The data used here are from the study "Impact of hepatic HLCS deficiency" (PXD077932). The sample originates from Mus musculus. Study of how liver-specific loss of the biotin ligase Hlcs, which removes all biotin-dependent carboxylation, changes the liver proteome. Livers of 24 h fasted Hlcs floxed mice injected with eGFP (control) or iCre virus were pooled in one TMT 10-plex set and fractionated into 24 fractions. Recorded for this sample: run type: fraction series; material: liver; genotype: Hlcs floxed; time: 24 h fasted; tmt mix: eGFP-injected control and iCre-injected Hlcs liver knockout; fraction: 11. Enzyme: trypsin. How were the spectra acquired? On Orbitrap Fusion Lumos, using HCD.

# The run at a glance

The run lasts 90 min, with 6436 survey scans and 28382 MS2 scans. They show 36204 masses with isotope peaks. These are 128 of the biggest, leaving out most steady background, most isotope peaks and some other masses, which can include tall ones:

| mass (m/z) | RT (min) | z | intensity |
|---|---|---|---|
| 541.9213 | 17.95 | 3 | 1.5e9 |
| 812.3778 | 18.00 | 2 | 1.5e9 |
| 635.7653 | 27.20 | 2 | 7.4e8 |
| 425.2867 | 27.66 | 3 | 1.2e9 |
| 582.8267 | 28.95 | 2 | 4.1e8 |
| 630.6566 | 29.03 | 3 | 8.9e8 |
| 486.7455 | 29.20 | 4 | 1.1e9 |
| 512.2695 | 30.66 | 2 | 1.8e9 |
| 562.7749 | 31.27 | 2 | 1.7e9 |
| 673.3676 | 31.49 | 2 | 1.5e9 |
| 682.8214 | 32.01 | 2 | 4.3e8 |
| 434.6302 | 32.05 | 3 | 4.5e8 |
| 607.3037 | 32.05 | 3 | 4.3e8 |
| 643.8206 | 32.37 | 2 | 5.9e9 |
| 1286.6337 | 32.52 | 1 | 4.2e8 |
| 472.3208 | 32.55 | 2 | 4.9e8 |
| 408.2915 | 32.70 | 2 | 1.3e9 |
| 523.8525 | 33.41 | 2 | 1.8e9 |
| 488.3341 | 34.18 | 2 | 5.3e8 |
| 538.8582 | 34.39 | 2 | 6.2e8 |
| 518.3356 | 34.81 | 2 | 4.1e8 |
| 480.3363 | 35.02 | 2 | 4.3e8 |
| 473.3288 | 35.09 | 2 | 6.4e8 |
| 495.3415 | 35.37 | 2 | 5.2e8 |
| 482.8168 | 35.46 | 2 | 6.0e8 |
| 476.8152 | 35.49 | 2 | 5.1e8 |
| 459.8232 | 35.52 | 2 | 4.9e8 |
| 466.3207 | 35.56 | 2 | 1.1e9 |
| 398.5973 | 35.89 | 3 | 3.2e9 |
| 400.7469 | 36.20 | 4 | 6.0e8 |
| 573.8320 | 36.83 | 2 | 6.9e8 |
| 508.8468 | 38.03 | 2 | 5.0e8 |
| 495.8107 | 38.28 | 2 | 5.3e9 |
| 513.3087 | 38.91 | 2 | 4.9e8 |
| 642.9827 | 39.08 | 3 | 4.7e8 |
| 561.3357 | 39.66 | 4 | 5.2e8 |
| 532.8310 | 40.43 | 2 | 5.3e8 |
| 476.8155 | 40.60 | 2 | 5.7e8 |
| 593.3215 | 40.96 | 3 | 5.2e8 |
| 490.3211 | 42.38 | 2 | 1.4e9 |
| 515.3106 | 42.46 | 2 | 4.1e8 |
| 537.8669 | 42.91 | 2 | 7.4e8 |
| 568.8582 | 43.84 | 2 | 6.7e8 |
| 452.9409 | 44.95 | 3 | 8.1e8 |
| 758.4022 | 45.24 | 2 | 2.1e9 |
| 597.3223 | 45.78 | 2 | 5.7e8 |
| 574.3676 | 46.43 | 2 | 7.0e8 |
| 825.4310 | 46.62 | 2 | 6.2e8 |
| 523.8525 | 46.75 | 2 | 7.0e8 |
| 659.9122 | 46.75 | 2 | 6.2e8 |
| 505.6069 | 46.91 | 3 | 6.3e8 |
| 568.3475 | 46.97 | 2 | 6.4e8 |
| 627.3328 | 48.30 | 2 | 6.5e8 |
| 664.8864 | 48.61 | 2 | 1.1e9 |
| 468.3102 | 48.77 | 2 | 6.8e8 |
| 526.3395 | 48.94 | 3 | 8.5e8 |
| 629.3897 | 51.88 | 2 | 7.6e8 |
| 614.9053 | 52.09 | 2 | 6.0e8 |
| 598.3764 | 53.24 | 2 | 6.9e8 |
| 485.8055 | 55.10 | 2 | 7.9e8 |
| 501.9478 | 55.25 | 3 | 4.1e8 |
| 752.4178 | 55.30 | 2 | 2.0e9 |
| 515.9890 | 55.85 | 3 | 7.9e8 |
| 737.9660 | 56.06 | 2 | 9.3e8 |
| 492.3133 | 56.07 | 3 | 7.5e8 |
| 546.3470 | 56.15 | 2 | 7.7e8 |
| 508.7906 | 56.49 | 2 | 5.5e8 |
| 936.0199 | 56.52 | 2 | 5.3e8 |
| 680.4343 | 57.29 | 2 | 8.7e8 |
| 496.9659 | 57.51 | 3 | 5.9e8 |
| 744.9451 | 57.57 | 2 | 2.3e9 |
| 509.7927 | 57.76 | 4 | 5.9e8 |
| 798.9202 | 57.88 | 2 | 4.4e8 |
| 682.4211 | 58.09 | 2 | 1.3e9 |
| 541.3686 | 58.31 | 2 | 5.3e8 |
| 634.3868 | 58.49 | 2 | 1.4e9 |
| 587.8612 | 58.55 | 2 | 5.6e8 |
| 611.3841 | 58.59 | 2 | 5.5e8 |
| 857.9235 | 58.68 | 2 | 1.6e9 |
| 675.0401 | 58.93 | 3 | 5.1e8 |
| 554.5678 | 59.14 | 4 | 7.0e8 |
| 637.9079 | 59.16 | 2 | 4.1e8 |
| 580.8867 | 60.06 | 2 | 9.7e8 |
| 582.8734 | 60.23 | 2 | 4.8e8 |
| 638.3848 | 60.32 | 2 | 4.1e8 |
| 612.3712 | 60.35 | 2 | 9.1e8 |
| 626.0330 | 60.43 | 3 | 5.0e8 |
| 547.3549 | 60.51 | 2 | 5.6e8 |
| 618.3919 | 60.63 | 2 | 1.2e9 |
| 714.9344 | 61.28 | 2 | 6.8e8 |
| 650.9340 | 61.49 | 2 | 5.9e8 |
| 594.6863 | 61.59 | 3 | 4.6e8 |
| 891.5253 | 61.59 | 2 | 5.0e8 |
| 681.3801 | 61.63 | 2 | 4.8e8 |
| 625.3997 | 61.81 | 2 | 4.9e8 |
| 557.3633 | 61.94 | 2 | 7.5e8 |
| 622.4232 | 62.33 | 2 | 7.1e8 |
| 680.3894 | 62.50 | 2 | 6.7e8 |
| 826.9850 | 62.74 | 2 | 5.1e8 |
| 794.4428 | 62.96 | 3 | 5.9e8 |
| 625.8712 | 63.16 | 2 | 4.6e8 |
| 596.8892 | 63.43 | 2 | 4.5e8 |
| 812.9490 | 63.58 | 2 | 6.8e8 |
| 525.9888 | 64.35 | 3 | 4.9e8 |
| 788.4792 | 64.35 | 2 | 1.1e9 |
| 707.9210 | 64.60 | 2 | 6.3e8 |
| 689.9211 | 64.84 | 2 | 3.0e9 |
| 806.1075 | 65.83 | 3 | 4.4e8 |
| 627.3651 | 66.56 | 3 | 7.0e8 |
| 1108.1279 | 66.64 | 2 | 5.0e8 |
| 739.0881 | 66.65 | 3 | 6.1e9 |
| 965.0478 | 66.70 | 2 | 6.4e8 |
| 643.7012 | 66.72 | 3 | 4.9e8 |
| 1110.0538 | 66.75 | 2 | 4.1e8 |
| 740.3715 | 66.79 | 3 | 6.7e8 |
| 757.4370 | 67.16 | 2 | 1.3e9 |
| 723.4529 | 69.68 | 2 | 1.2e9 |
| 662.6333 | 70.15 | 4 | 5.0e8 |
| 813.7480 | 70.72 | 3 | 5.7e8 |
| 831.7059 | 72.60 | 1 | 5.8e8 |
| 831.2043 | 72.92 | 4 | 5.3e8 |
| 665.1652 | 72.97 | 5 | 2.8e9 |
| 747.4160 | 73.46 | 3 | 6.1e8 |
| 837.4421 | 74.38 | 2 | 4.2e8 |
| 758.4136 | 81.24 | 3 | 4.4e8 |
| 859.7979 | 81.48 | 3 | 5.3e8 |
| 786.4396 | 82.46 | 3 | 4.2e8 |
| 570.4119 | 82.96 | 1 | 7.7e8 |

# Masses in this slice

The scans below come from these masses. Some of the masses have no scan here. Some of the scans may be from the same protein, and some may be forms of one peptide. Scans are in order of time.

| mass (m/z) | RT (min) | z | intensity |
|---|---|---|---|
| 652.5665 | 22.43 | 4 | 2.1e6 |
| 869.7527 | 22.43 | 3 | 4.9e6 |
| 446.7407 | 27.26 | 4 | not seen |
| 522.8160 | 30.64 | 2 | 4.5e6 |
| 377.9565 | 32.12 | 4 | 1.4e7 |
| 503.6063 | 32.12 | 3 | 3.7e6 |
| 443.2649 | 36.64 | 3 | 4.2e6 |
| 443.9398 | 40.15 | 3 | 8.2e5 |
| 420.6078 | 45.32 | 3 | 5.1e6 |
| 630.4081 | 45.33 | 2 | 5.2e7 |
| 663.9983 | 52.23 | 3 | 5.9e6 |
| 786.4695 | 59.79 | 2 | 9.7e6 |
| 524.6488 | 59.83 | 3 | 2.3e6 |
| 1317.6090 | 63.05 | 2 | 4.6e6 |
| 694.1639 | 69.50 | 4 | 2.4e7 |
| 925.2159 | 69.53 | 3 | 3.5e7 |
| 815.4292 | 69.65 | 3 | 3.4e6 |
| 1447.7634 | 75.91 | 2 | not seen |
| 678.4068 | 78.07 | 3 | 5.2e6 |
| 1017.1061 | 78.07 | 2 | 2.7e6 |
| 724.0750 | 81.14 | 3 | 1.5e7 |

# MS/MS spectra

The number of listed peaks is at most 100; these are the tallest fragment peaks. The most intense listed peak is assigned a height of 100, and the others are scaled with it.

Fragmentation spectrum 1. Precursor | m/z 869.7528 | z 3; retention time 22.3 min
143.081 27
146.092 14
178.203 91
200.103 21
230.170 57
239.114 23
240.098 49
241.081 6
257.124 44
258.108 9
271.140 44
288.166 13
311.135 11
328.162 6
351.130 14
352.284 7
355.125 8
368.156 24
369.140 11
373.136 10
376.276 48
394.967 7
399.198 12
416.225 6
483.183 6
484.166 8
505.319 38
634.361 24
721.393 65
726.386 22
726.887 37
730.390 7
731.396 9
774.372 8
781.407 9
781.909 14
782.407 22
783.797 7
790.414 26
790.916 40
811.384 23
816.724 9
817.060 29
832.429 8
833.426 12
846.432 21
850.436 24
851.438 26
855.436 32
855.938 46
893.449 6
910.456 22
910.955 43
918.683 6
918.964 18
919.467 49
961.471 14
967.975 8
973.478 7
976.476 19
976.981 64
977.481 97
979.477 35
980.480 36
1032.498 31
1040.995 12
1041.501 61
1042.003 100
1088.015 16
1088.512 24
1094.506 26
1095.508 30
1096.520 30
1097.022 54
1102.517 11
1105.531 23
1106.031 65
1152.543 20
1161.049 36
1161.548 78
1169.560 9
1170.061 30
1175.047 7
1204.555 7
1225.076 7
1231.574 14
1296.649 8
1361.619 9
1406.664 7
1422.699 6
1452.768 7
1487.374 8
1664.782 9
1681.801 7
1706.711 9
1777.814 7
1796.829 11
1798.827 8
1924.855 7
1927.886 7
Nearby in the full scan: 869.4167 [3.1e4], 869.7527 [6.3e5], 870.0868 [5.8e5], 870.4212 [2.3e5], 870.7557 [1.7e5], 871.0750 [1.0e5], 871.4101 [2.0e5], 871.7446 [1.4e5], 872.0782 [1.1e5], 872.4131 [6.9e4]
Interpretation: AAQQQEDQEQK(tmt)DEESEEK(tmt) - 0.99
Protein: Immunoglobulin-binding protein 1 (Igbp1, Q61249)
Assignments:
y4	721.393
cleaved tag	230.170
y14-NH3 2+ isotope	1097.022
y1	376.276
b3	271.140
y11-NH3 2+ isotope	910.955
y9 2+ isotope	790.916
y2	505.319
y8 2+ isotope	726.887
y6 isotope	980.480
y6	979.477
y14-NH3 2+	1096.520
y7 isotope	1095.508
b2	143.081
y5 isotope	851.438
y7	1094.506
y9 2+	790.414
y5	850.436
y3	634.361
y11-NH3 2+	910.456
y8 2+	726.386
y9-H2O 2+ 2nd isotope	782.407
y12 2+	976.476
y11 2+	918.964
y6-H2O	961.471
y9-H2O 2+ isotope	781.909
b4	399.198
y13 2+	1040.995
internal QED	373.136
y9-H2O 2+	781.407
y5-H2O	832.429
internal QED-H2O	355.125
internal EQK(tmt)D	730.390
internal AQQ	328.162

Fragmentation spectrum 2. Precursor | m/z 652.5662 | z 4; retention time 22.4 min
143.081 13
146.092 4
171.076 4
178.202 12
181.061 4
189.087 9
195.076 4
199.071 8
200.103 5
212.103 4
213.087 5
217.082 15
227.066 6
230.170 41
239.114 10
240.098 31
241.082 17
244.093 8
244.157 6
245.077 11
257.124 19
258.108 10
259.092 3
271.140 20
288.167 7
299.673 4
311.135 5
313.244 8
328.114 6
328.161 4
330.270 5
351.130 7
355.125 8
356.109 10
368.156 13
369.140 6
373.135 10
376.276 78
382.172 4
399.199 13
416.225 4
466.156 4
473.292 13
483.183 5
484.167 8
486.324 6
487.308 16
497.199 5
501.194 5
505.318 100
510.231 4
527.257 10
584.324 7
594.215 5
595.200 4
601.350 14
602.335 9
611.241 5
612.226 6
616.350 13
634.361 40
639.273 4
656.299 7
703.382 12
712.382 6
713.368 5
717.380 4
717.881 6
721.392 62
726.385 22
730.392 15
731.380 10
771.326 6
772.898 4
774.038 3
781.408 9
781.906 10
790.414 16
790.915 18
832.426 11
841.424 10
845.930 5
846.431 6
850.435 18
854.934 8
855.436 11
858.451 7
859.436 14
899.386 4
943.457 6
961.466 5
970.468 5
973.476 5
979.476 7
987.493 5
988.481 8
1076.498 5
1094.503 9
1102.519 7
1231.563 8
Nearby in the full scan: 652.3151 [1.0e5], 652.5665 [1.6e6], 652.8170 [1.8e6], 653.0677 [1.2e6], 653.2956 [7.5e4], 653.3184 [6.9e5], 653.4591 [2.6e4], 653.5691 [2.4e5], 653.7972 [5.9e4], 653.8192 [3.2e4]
Same neutral mass as scan 1, in a different charge state and at about the same time. Recurring here: scan 1's y2, y3, y4, y5, y6, y7, y8 2+ and y9 2+.
Interpretation: AAQQQEDQEQK(tmt)DEESEEK(tmt) - 0.99
Protein: Immunoglobulin-binding protein 1 (Igbp1, Q61249)
Assignments:
y2	505.318
y1	376.276
y4	721.392
cleaved tag	230.170
y3	634.361
internal QE-H2O	240.098
y8 2+	726.385
b3	271.140
internal QQ	257.124
y5	850.435
y9 2+ isotope	790.915
internal EE-H2O	241.082
y2-H2O	487.308
y9 2+	790.414
internal EQK(tmt)D	730.392
internal ES	217.082
internal QK(tmt)D	601.350
b2	143.081
internal K(tmt)D	473.292
y3-H2O	616.350
b4	399.199
y4-H2O	703.382
internal ED	245.077
y10 2+ isotope	855.436
y5-H2O	832.426
y9-NH3 2+	781.906
internal QED	373.135
internal QE	258.108
b5	527.257
internal K(tmt)DEE	731.380
internal ES-CO	189.087
internal K(tmt)DE	602.335
y7	1094.503
y9-H2O 2+	781.408
internal DQ	244.093
internal QED-H2O	355.125
internal ES-H2O	199.071
y10 2+	854.934
internal K(tmt)DE-H2O	584.324
b6	656.299
y6	979.476
internal QK(tmt)	486.324
y8-H2O 2+ isotope	717.881
y10-H2O 2+ isotope	846.431
y2-H2O 2+	244.157
internal ED-H2O	227.066
b7	771.326
y6-H2O	961.466
internal AQ	200.103
y7-H2O	1076.498
y10-H2O 2+	845.930
internal QQED	501.194
b6-NH3	639.273
y8-H2O 2+	717.380
b5-NH3	510.231
b4-NH3	382.172
b8	899.386
internal AQQ	328.161
internal EE	259.092

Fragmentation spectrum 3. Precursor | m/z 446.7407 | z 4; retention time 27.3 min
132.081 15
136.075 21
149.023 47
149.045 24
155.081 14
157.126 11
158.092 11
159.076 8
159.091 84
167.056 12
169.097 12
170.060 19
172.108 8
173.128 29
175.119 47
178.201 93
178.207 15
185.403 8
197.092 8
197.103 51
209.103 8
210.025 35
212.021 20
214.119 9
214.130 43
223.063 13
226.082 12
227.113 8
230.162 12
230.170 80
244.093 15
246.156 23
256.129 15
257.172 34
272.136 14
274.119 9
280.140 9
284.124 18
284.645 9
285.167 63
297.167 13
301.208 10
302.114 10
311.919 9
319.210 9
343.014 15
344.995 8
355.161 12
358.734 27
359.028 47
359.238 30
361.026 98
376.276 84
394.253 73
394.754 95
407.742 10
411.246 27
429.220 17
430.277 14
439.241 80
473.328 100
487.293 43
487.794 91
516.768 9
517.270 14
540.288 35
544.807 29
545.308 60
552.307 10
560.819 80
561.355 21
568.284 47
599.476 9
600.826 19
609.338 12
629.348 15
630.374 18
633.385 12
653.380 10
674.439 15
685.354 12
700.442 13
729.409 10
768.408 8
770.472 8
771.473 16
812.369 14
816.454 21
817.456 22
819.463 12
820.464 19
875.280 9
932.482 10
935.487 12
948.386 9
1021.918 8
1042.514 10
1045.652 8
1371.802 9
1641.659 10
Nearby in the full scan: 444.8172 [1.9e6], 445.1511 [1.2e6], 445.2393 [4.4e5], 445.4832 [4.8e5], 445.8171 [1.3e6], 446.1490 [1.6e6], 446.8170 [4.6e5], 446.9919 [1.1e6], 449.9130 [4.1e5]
Interpretation: GRAPGEQDWASRPK(tmt) - 0.99
Protein: Interferon regulatory factor 2-binding protein 2 (Irf2bp2, E9Q1P8)
Assignments:
y2	473.328
y1	376.276
W immonium	159.091
cleaved tag	230.170
b5	439.241
y5 2+	394.253
b3	285.167
b2-NH3	197.103
b6	568.284
y6 2+	487.293
b2	214.130
a6	540.288
a3	257.172
y7 2+	544.807
y4 2+	358.734
a5	411.246
internal PGE	284.124
internal APGE	355.161
b6 2+	284.645
y5-NH3	770.472

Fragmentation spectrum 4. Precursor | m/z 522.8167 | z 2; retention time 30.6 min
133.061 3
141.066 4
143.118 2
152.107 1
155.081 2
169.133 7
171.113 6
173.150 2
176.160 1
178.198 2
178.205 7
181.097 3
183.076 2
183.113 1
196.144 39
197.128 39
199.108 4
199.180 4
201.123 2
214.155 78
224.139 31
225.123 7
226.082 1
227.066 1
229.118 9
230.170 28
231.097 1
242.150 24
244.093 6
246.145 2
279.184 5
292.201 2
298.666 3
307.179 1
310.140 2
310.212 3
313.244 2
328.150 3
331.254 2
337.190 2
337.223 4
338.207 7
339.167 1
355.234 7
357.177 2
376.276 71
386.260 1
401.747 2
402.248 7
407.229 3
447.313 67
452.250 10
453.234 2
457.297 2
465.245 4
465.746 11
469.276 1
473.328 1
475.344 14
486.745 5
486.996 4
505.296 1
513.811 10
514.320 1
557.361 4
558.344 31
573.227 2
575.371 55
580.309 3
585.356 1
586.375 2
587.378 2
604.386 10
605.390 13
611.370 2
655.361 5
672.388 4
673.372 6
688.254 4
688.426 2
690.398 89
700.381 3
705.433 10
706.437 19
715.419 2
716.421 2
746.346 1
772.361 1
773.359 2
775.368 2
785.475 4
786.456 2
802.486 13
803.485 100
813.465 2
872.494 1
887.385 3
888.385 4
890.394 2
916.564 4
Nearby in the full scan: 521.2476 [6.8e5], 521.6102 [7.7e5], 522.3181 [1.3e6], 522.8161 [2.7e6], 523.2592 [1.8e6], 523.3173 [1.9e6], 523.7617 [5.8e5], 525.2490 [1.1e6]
Interpretation: QLIDQAK(tmt) - 0.99
Protein: Copper homeostasis protein cutC homolog (Cutc, Q9D8X1)
Assignments:
y5	803.485
y4	690.398
a2	214.155
y1	376.276
y2	447.313
y3	575.371
b2-H2O	224.139
y3-NH3	558.344
cleaved tag	230.170
b2	242.150
b4-H2O	452.250
prec-H2O 2+	513.811
internal ID	229.118
b3	355.234
b3-NH3	338.207
b2-NH3	225.123
y5 2+	402.248
y4-NH3	673.372
internal DQ	244.093
b3-H2O	337.223
y4-H2O	672.388
y3-H2O	557.361
y5-H2O	785.475
y6	916.564
b5-H2O	580.309
internal IDQ	357.177
internal ID-CO	201.123
y4-NH3 2+	337.190
b4-NH3	453.234
y5-NH3	786.456

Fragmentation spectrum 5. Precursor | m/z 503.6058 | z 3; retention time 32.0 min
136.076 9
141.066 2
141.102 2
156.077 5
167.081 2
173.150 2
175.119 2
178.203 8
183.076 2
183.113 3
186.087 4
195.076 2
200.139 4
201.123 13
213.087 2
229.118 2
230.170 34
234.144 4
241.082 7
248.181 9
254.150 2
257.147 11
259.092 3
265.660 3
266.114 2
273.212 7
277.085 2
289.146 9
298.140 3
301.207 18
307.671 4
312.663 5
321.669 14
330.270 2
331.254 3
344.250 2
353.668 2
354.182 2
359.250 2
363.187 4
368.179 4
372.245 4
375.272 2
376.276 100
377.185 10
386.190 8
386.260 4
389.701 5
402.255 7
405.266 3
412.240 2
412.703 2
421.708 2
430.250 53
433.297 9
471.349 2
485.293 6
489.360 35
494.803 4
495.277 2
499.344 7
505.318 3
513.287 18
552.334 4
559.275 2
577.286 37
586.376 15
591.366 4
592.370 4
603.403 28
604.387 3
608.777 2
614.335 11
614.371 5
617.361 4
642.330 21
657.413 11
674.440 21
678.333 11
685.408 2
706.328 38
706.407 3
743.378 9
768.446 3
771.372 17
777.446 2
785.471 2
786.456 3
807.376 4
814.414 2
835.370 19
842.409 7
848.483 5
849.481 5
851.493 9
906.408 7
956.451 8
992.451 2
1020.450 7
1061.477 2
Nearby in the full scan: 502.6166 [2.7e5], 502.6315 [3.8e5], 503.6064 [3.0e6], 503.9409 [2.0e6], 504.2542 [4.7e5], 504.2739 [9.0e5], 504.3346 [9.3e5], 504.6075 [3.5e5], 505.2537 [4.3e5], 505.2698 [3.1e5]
Interpretation: (tmt)-AEM(ox)EEANIK(tmt) - 0.99
Protein: Dehydrogenase/reductase SDR family member 7B (Dhrs7b, Q99J47)
Assignments:
y1	376.276
b2	430.250
b4	706.328
b3	577.286
y2	489.360
cleaved tag	230.170
y3	603.403
b4-CH4SO	642.330
y4	674.440
b5	835.370
b1	301.207
b3-CH4SO	513.287
b5-CH4SO	771.372
y3-NH3	586.376
a4	678.333
y4-NH3	657.413
b7-CH4SO	956.451
a2	402.255
b7	1020.450
b6-CH4SO	842.409
b6	906.408
internal EE-H2O	241.082
a1	273.212
internal AN	186.087
a5	807.376
internal EE	259.092
y5-NH3	786.456
internal EM(ox)	277.085
b2-H2O	412.240
b3-H2O	559.275
y1-NH3	359.250
y5-H2O	785.471
a7	992.451
y2-H2O	471.349

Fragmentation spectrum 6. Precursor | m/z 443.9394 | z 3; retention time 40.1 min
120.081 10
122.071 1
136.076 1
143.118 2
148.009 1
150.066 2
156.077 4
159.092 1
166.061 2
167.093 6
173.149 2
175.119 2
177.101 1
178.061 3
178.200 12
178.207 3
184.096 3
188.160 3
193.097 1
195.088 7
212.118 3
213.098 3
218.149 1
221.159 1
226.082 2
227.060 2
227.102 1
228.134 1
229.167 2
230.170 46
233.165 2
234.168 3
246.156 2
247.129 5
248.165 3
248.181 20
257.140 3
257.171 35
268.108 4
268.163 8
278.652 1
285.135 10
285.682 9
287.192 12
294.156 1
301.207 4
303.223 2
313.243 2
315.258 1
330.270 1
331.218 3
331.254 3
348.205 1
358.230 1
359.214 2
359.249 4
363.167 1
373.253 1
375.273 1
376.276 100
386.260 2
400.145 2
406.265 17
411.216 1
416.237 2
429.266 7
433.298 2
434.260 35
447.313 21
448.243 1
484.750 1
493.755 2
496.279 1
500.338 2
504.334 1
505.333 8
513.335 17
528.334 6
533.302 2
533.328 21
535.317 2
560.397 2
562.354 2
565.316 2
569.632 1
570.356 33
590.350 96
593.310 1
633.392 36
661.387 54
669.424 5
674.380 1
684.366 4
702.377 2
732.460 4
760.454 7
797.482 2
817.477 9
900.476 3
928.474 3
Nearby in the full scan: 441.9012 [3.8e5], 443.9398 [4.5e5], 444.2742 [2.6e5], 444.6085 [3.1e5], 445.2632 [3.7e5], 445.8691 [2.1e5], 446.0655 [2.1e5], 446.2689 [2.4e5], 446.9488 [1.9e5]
Interpretation: (tmt)-GFVGAVGHK(tmt) - 0.99
Protein: Peroxisomal multifunctional enzyme type 2 (Hsd17b4, P51660)
Assignments:
y1	376.276
b4	590.350
b5	661.387
cleaved tag	230.170
a5	633.392
y2 2+	257.171
b2	434.260
y3	570.356
b3	533.328
y2	513.335
a2	406.265
b1	287.192
F immonium	120.081
b7	817.477
y3 2+	285.682
a3	505.333
internal GH	195.088
b6	760.454
internal GH-CO	167.093
y4	669.424
a6	732.460
y1-NH3	359.249
a4	562.354
y6	797.482
internal VGH	294.156
internal VGA	228.134

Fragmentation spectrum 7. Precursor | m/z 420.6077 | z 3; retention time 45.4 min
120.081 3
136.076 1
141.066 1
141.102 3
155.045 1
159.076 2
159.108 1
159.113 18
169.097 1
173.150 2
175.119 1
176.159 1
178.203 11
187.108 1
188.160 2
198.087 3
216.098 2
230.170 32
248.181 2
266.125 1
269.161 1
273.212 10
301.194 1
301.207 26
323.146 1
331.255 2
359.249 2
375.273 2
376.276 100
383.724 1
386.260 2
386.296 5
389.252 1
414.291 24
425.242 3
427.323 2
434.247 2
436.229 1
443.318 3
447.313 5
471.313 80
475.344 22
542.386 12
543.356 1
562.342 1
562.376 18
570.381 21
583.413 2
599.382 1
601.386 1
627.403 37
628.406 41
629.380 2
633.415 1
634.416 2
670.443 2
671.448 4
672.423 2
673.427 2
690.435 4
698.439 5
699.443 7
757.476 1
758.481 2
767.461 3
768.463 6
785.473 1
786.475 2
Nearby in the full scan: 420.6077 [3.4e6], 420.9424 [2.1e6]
Interpretation: (tmt)-ALGVGASVK(tmt) - 0.99
Protein: Peroxisomal multifunctional enzyme type 2 (Hsd17b4, P51660)
Assignments:
y1	376.276
b3	471.313
b5	627.403
cleaved tag	230.170
b1	301.207
b2	414.291
y2	475.344
b4	570.381
y3	562.376
internal SV-CO	159.113
a4	542.386
a1	273.212
a2	386.296
b6	698.439
y5	690.435
internal GAS-H2O	198.087
a3	443.318
b7-H2O	767.461
y1-NH3	359.249
internal GAS	216.098
a6	670.443
internal AS	159.076
y5-H2O	672.423
internal AS-H2O	141.066
b7	785.473
a7	757.476
internal SV	187.108
internal SV-H2O	169.097
y4	633.415

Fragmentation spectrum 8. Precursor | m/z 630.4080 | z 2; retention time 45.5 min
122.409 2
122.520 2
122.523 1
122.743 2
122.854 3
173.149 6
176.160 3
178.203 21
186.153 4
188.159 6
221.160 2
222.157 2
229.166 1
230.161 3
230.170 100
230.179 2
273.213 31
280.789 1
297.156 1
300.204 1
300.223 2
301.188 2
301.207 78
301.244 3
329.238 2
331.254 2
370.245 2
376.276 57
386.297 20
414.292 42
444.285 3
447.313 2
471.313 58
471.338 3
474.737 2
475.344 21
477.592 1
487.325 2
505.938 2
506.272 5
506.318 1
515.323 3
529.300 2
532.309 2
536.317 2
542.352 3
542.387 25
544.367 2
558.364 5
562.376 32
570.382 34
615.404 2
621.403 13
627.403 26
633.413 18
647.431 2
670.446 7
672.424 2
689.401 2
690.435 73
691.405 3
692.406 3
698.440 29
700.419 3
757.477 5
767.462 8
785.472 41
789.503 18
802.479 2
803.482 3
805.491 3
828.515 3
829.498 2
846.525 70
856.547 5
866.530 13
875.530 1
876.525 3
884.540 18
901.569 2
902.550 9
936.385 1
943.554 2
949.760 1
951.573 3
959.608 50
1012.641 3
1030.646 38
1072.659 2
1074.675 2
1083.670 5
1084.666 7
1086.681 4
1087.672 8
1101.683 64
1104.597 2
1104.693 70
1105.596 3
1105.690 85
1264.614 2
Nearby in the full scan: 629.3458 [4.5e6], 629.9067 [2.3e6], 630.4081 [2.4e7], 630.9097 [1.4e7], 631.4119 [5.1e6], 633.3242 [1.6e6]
The same neutral mass as scan 7, at another charge and at about the same time. The peaks in common include that scan's b5, b6, b7, y1, y2, y3, y4 and y5.
Interpretation: (tmt)-ALGVGASVK(tmt) - 0.99
Protein: Peroxisomal multifunctional enzyme type 2 (Hsd17b4, P51660)
Assignments:
cleaved tag	230.170
b1	301.207
y5	690.435
y7	846.525
b3	471.313
y1	376.276
y8	959.608
b2	414.292
b7	785.472
b4	570.382
y3	562.376
a1	273.213
b6	698.440
b5	627.403
a4	542.387
y2	475.344
a2	386.297
b8	884.540
y6	789.503
y4	633.413
b8-H2O	866.530
prec-H2O 2+	621.403
b7-H2O	767.462
a6	670.446
a7	757.477
a8	856.547
y7-H2O	828.515
y5-H2O	672.424
y7-NH3	829.498
y3-H2O	544.367
y4-H2O	615.404

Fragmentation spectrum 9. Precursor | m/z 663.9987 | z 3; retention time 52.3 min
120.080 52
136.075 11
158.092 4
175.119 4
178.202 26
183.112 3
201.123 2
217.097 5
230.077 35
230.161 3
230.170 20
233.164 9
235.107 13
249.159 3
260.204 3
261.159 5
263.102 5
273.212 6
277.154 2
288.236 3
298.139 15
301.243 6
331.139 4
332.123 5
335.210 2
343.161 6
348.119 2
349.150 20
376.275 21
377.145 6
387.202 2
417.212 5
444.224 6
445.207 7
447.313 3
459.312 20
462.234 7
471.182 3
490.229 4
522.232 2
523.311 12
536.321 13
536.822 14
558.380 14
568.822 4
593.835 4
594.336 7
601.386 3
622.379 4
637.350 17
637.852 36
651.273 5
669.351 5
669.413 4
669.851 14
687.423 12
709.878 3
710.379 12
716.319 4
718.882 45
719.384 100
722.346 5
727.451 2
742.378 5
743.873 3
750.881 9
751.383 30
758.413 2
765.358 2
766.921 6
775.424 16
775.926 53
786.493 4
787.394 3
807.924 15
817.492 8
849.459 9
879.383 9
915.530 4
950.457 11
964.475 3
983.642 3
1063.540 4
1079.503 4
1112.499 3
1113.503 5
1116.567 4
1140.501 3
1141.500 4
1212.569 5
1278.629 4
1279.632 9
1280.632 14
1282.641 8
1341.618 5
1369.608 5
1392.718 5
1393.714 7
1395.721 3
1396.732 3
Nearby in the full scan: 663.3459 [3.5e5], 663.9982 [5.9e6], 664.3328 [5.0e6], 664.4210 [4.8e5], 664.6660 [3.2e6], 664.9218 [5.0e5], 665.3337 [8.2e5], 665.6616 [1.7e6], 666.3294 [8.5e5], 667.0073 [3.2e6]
Interpretation: GGDFLYSDREVEVM(ox)K(tmt) - 0.85
Protein: Copper homeostasis protein cutC homolog (Cutc, Q9D8X1)
Assignments:
F immonium	120.080
y10-CH4SO 2+	718.882
b3	230.077
y1	376.275
cleaved tag	230.170
a4	349.150
y2-CH4SO	459.312
y9-CH4SO 2+	637.350
y3-CH4SO	558.380
y2	523.311
y4-CH4SO	687.423
Y immonium	136.075
y10 2+	750.881
a5	462.234
b4	377.145
y9 2+	669.351
y3	622.379
y5-CH4SO	786.493
y6-CH4SO	915.530
b5	490.229
b10 isotope	1141.500
a10	1112.499
b10	1140.501

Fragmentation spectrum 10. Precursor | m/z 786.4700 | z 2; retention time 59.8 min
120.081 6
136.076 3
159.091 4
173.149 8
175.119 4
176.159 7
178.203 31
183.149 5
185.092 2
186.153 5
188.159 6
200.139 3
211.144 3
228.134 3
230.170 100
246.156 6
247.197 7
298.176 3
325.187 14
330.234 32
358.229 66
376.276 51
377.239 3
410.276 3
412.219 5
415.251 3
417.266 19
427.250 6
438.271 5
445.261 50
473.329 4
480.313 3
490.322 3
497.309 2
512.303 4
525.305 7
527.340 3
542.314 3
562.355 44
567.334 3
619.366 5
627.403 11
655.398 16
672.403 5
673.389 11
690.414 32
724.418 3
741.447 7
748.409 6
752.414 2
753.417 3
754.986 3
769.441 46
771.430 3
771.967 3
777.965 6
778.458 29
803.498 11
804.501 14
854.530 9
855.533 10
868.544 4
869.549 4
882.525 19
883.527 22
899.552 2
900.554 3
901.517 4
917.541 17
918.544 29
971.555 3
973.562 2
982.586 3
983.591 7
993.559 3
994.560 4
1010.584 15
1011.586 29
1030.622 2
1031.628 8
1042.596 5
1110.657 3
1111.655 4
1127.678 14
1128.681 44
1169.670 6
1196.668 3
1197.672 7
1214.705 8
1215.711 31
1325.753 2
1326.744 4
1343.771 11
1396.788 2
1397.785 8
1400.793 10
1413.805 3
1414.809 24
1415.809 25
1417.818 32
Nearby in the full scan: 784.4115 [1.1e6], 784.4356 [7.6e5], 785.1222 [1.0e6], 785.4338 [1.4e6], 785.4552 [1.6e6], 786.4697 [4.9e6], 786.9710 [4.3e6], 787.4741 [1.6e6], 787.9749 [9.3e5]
Interpretation: (tmt)-QSPINIQWK(tmt) - 0.99
Protein: Carbonic anhydrase 5A, mitochondrial (Ca5a, P23589)
Assignments:
cleaved tag	230.170
b1	358.229
y1	376.276
b2	445.261
b5	769.441
y2	562.355
y3	690.414
a1	330.234
b6	882.525
a2	417.266
y5	917.541
b4	655.398
b7	1010.584
y7	1127.678
internal PIN	325.187
a4	627.403
y4	803.498
y3-NH3	673.389
a6 isotope	855.533
a6	854.530
y8	1214.705
a5	741.447
b2-H2O	427.250
internal SPIN	412.219
y3-H2O	672.403
internal PI-CO	183.149
internal PINI	438.271
W immonium	159.091
internal PI	211.144
internal IN-CO	200.139
internal IN	228.134
b3	542.314
a7	982.586
internal SPI	298.176
y7-NH3	1110.657
b7-NH3	993.559
b8	1196.668
b5-NH3	752.414
y6	1030.622
internal SP	185.092

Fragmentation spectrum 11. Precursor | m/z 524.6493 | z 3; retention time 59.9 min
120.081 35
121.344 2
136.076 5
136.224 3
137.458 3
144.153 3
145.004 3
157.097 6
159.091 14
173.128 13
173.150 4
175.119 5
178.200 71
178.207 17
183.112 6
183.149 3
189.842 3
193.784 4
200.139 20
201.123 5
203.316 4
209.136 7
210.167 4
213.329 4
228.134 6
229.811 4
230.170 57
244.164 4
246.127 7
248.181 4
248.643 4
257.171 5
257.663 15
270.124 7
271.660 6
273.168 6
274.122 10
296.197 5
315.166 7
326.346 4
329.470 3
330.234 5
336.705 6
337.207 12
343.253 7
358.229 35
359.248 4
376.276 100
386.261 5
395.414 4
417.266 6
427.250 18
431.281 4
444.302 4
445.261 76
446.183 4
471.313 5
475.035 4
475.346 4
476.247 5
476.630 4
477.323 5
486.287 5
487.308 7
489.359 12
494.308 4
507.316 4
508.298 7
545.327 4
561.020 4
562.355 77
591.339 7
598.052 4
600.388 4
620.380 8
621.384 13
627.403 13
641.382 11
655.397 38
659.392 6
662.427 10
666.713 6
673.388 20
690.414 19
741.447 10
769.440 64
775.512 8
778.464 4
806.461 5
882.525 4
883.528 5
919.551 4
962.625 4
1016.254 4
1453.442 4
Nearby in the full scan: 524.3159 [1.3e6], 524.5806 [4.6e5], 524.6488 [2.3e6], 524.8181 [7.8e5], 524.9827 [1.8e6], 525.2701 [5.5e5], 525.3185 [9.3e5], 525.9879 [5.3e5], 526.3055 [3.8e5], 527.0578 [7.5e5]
The same neutral mass as scan 10, in a different charge state and at about the same time. Recurring here: that scan's b1, b2, b4, b5, b6, y1, y2 and y3.
Interpretation: (tmt)-QSPINIQWK(tmt) - 0.99
Protein: Carbonic anhydrase 5A, mitochondrial (Ca5a, P23589)
Assignments:
y1	376.276
y2	562.355
b2	445.261
b5	769.440
cleaved tag	230.170
b4	655.397
b1	358.229
y3-NH3	673.388
internal IN-CO	200.139
y3	690.414
b2-H2O	427.250
W immonium	159.091
a4	627.403
a5	741.447
internal IN	228.134
y2-NH3 2+	273.168
a2	417.266
a1	330.234
b6	882.525
y2-NH3	545.327
y1-NH3	359.248

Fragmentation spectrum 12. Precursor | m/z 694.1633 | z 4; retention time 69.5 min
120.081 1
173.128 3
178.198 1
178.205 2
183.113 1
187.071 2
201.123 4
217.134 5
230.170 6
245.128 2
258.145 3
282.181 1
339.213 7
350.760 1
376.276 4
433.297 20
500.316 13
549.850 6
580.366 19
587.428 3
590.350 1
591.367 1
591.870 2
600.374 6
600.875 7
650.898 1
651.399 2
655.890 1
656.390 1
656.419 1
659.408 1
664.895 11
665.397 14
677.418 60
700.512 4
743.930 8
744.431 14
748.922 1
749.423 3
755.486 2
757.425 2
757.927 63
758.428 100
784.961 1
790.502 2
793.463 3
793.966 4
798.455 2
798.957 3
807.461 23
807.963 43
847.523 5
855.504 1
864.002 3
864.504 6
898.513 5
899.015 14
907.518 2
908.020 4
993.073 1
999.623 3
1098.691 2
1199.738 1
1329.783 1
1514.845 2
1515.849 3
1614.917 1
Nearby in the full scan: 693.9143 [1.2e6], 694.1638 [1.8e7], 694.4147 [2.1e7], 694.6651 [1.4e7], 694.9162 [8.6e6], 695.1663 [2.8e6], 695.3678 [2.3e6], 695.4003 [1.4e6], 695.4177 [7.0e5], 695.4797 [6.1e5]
Interpretation: (tmt)-K(tmt)LPSDVTEGEVISLGLPFGK(tmt) - 0.99
Protein: Polypyrimidine tract-binding protein 1 (Ptbp1, P17225)
Assignments:
b10 2+ isotope	758.428
b10 2+	757.927
y4	677.418
b11 2+ isotope	807.963
b11 2+	807.461
y2	433.297
y3	580.366
b8 2+ isotope	665.397
b5 2+	500.316
b8 2+	664.895
y4 2+	339.213
b7 2+ isotope	600.875
b12 2+ isotope	864.504
b7 2+	600.374
cleaved tag	230.170
b6 2+	549.850
internal PF-CO	217.134
b13-H2O 2+	898.513
y6	847.523
y1	376.276
b2	700.512
internal VT	201.123
b12 2+	864.002
b5	999.623
b1	587.428
b10 isotope	1515.849
b11-H2O 2+ isotope	798.957
internal SLG	258.145
internal VT-CO	173.128
b6	1098.691
b10	1514.845
b13 2+	907.518
internal EG	187.071
b11-H2O 2+	798.455
b7-H2O 2+ isotope	591.870
y5	790.502
internal PF	245.128
b10-H2O 2+	748.922
b7	1199.738
b8-H2O 2+ isotope	656.390
b8-H2O 2+	655.890
b7-H2O 2+	591.367
b2 2+	350.760
y4-H2O	659.408
internal VT-H2O	183.113
F immonium	120.081

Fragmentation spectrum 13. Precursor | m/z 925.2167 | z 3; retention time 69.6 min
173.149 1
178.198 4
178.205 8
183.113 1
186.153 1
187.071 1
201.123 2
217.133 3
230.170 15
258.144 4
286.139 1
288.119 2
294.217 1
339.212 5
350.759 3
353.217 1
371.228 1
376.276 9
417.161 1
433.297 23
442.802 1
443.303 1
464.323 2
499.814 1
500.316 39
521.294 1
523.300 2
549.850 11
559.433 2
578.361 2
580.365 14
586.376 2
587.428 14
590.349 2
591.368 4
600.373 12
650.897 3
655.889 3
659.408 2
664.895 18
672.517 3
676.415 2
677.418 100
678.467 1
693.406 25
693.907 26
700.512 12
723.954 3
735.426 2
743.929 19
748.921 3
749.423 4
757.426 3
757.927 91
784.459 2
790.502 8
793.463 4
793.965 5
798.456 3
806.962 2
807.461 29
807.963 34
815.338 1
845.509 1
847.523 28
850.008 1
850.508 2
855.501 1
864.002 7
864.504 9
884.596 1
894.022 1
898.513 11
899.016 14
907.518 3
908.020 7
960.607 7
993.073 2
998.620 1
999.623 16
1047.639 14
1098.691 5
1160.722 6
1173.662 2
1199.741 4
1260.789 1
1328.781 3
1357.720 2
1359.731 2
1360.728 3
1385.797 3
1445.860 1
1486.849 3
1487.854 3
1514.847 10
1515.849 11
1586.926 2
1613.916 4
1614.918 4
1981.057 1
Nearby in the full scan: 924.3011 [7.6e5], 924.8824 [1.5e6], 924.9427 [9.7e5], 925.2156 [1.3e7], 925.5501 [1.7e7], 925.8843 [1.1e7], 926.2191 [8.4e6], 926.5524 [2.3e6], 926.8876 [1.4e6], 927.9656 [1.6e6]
Same neutral mass as scan 12, at another charge and at about the same time. Shared peaks include scan 12's b13 2+, y1, y2, y3, y4, y4 2+, y5 and y6.
Interpretation: (tmt)-K(tmt)LPSDVTEGEVISLGLPFGK(tmt) - 0.99
Protein: Polypyrimidine tract-binding protein 1 (Ptbp1, P17225)
Assignments:
y4	677.418
b10 2+	757.927
b5 2+	500.316
b11 2+ isotope	807.963
b11 2+	807.461
y6	847.523
b9 2+ isotope	693.907
b9 2+	693.406
y2	433.297
b8 2+	664.895
b5	999.623
cleaved tag	230.170
b13-H2O 2+ isotope	899.016
y8	1047.639
b1	587.428
y3	580.365
b7 2+	600.373
b2	700.512
b6 2+	549.850
b13-H2O 2+	898.513
b10 isotope	1515.849
b10	1514.847
b12 2+ isotope	864.504
y1	376.276
y5	790.502
y7	960.607
b12 2+	864.002
b13 2+ isotope	908.020
y9	1160.722
b6	1098.691
y4 2+	339.212
b10-H2O 2+ isotope	749.423
b11 isotope	1614.918
b7	1199.741
b7-H2O 2+	591.368
internal SLG	258.144
b11	1613.916
b13 2+	907.518
a10 isotope	1487.854
b8	1328.781
b8-H2O 2+	655.889
a2	672.517
b9	1385.797
b10-H2O 2+	748.921
b2 2+	350.759
b11-H2O 2+	798.456
a10	1486.849
y4-H2O	659.408
internal VT	201.123
internal TEG	288.119
a1	559.433
internal GEV	286.139
internal ISLG	371.228
b4	884.596
internal EG	187.071
y12	1445.860
b1 2+	294.217
b4 2+	442.802
internal VT-H2O	183.113
internal TEGE	417.161

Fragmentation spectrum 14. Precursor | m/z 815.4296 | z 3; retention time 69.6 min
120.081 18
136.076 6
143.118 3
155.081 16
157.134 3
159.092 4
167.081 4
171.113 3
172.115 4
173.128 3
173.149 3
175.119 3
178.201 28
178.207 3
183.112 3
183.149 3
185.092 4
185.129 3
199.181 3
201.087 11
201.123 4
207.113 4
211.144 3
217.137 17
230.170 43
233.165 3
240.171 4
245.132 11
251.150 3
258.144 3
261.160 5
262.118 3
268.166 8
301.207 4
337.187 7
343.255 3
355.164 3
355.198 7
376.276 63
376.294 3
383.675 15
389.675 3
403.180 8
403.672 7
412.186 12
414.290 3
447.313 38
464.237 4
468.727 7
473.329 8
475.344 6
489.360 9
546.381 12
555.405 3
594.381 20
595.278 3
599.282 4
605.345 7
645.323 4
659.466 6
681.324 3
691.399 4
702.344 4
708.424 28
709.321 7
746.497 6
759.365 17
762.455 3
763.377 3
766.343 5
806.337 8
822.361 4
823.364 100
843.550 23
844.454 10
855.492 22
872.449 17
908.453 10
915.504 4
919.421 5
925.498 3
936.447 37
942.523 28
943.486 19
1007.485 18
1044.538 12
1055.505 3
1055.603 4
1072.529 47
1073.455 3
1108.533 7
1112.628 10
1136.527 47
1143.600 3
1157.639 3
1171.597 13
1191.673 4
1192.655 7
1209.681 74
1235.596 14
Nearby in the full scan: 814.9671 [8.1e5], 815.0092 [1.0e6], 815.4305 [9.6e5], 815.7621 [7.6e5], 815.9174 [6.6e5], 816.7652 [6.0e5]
Interpretation: (tmt)-SM(ox)MNGGLAEVPGLSFNFAK(tmt) - 0.90; (tmt)-SMM(ox)NGGLAEVPGLSFNFAK(tmt) - 0.10
Localization is not certain.
Protein: Peroxisomal multifunctional enzyme type 2 (Hsd17b4, P51660)
Assignments, taking the likeliest candidate:
b6	823.364
y9	1209.681
y1	376.276
b9-CH4SO	1072.529
b9	1136.527
cleaved tag	230.170
y2	447.313
b7	936.447
y6	942.523
y4	708.424
y5	855.492
y3	594.381
b8-CH4SO	943.486
b8	1007.485
F immonium	120.081
b7-CH4SO	872.449
b6-CH4SO	759.365
internal PG	155.081
b10	1235.596
b10-CH4SO	1171.597
internal AE	201.087
a7	908.453
y8	1112.628
internal PGL	268.166
b6-NH3	806.337
y9-NH3	1192.655
b4	709.321
y9 2+	605.345
internal PGLS	355.198
a9	1108.533
b5	766.343
b7-NH3	919.421
y7	1055.603
b4-CH4SO	645.323
b5-CH4SO	702.344
y4-NH3	691.399
y9-H2O	1191.673
internal LS	201.123
b2	464.237
internal GL-CO	143.118
internal LA-CO	157.134
internal FN	262.118
internal LA	185.129
internal LS-H2O	183.112
internal GLS	258.144
b3	595.278
internal GL	171.113
internal LS-CO	173.128
y16 2+	925.498
a4	681.324

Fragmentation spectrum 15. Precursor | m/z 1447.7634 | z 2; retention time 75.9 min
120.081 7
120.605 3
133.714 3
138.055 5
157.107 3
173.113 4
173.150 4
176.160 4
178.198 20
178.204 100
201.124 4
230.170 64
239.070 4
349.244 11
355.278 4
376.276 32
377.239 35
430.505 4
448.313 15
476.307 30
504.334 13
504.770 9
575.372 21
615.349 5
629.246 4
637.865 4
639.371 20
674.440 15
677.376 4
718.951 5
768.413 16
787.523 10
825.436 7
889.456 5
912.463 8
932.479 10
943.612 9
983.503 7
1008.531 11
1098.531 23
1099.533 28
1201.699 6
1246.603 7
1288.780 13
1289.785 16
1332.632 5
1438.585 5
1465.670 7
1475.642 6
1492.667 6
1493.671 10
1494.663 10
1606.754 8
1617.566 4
Interpretation: (tmt)-FVYEGSADFSC(cam)LPTFGVIVAQK(tmt) isolated at M+1 - 0.99
Protein: Peroxisomal multifunctional enzyme type 2 (Hsd17b4, P51660)
Assignments:
cleaved tag	230.170
b1	377.239
y1	376.276
b2	476.307
b8 isotope	1099.533
b8	1098.531
y3	575.372
b3	639.371
b4	768.413
y10 isotope	1289.785
y4	674.440
a2	448.313
y10	1288.780
y2	504.334
a1	349.244
y5	787.523
b11 2nd isotope	1494.663
b11 isotope	1493.671
y7	943.612
b6	912.463
b7	983.503
F immonium	120.081
b5	825.436
b11	1492.667
b10	1332.632
internal PTFGVI	615.349

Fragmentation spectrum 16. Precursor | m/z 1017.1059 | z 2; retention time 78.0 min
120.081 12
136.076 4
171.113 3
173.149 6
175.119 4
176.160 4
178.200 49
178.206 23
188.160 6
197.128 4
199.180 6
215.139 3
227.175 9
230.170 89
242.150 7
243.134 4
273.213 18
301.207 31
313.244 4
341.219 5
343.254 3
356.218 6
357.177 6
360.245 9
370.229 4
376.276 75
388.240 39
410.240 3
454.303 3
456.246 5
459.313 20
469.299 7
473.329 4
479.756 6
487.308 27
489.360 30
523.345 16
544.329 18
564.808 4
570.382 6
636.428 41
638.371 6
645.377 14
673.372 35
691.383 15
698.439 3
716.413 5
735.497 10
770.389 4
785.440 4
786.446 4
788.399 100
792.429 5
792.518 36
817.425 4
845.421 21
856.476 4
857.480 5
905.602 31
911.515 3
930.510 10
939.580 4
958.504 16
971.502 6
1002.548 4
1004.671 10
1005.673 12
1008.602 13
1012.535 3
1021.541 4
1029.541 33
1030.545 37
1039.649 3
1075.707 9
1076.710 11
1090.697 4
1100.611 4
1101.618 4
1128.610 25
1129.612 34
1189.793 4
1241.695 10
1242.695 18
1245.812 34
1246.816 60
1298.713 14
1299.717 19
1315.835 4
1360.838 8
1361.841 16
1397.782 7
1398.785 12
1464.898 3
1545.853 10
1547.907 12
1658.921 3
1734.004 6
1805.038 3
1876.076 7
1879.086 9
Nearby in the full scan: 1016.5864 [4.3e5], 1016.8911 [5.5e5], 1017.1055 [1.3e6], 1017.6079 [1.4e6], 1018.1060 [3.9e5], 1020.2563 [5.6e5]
Interpretation: (tmt)-ASVGEN(deam)GLAVIGVFLK(tmt) - 0.99
Protein: Carbonic anhydrase 5A, mitochondrial (Ca5a, P23589)
Assignments:
b6	788.399
cleaved tag	230.170
y1	376.276
y3	636.428
b2	388.240
b9 isotope	1030.545
y5	792.518
b5	673.372
y10	1245.812
b10 isotope	1129.612
b9	1029.541
y6	905.602
b1	301.207
y2	489.360
b3	487.308
b10	1128.610
b7	845.421
a3	459.313
b12 isotope	1299.717
b4	544.329
a1	273.213
b8	958.504
a5	645.377
b12	1298.713
prec-NH3 2+	1008.602
y7 isotope	1005.673
F immonium	120.081
y8 isotope	1076.710
b11	1241.695
a8	930.510
y7	1004.671
y4	735.497
a2	360.245
y8	1075.707
y11	1360.838
b3-H2O	469.299
internal GLA	242.150
b13	1397.782
internal N(deam)GLA	357.177
internal GLAV	341.219
a10 isotope	1101.618
b6-H2O	770.389
b2-H2O	370.229
a10	1100.611
a7	817.425
internal GL	171.113

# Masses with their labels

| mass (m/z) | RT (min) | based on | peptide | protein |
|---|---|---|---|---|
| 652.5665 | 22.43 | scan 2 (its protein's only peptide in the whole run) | AAQQQEDQEQK(tmt)DEESEEK(tmt) | Igbp1 (rests on one peptide) |
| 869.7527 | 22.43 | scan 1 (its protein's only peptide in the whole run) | AAQQQEDQEQK(tmt)DEESEEK(tmt) | Igbp1 (rests on one peptide) |
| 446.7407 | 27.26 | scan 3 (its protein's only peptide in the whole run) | GRAPGEQDWASRPK(tmt) | Irf2bp2 (rests on one peptide) |
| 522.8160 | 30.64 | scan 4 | QLIDQAK(tmt) | Cutc |
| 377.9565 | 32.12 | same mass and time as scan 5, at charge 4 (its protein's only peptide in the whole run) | (tmt)-AEM(ox)EEANIK(tmt) | Dhrs7b (rests on one peptide) |
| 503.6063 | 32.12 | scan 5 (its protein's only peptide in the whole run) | (tmt)-AEM(ox)EEANIK(tmt) | Dhrs7b (rests on one peptide) |
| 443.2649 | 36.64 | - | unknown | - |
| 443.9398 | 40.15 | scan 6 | (tmt)-GFVGAVGHK(tmt) | Hsd17b4 |
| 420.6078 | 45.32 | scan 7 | (tmt)-ALGVGASVK(tmt) | Hsd17b4 |
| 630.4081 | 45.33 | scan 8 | (tmt)-ALGVGASVK(tmt) | Hsd17b4 |
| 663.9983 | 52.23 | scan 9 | GGDFLYSDREVEVM(ox)K(tmt) | Cutc |
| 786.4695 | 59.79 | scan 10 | (tmt)-QSPINIQWK(tmt) | Ca5a |
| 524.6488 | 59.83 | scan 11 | (tmt)-QSPINIQWK(tmt) | Ca5a |
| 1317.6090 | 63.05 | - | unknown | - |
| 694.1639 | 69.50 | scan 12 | (tmt)-K(tmt)LPSDVTEGEVISLGLPFGK(tmt) | Ptbp1 |
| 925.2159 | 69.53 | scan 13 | (tmt)-K(tmt)LPSDVTEGEVISLGLPFGK(tmt) | Ptbp1 |
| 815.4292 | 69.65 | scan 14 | (tmt)-SM(ox)MNGGLAEVPGLSFNFAK(tmt) (site uncertain) | Hsd17b4 |
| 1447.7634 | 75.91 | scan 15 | (tmt)-FVYEGSADFSC(cam)LPTFGVIVAQK(tmt) isolated at M+1 | Hsd17b4 |
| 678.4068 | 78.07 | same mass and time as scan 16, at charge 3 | (tmt)-ASVGEN(deam)GLAVIGVFLK(tmt) | Ca5a |
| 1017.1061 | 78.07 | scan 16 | (tmt)-ASVGEN(deam)GLAVIGVFLK(tmt) | Ca5a |
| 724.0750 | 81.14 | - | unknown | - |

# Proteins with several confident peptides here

- Scans 4 and 9: 2 peptides of Copper homeostasis protein cutC homolog (Cutc, Q9D8X1). These scans cover residues 85-99 and 186-192 of its 272 residues.
- Scans 6, 7, 8, 14 and 15: 4 peptides of Peroxisomal multifunctional enzyme type 2 (Hsd17b4, P51660). These scans cover residues 322-330, 347-355 and 362-402 of its 735 residues.
- Scans 10, 11 and 16: 2 peptides of Carbonic anhydrase 5A, mitochondrial (Ca5a, P23589). These scans cover residues 58-66 and 164-179 of its 299 residues.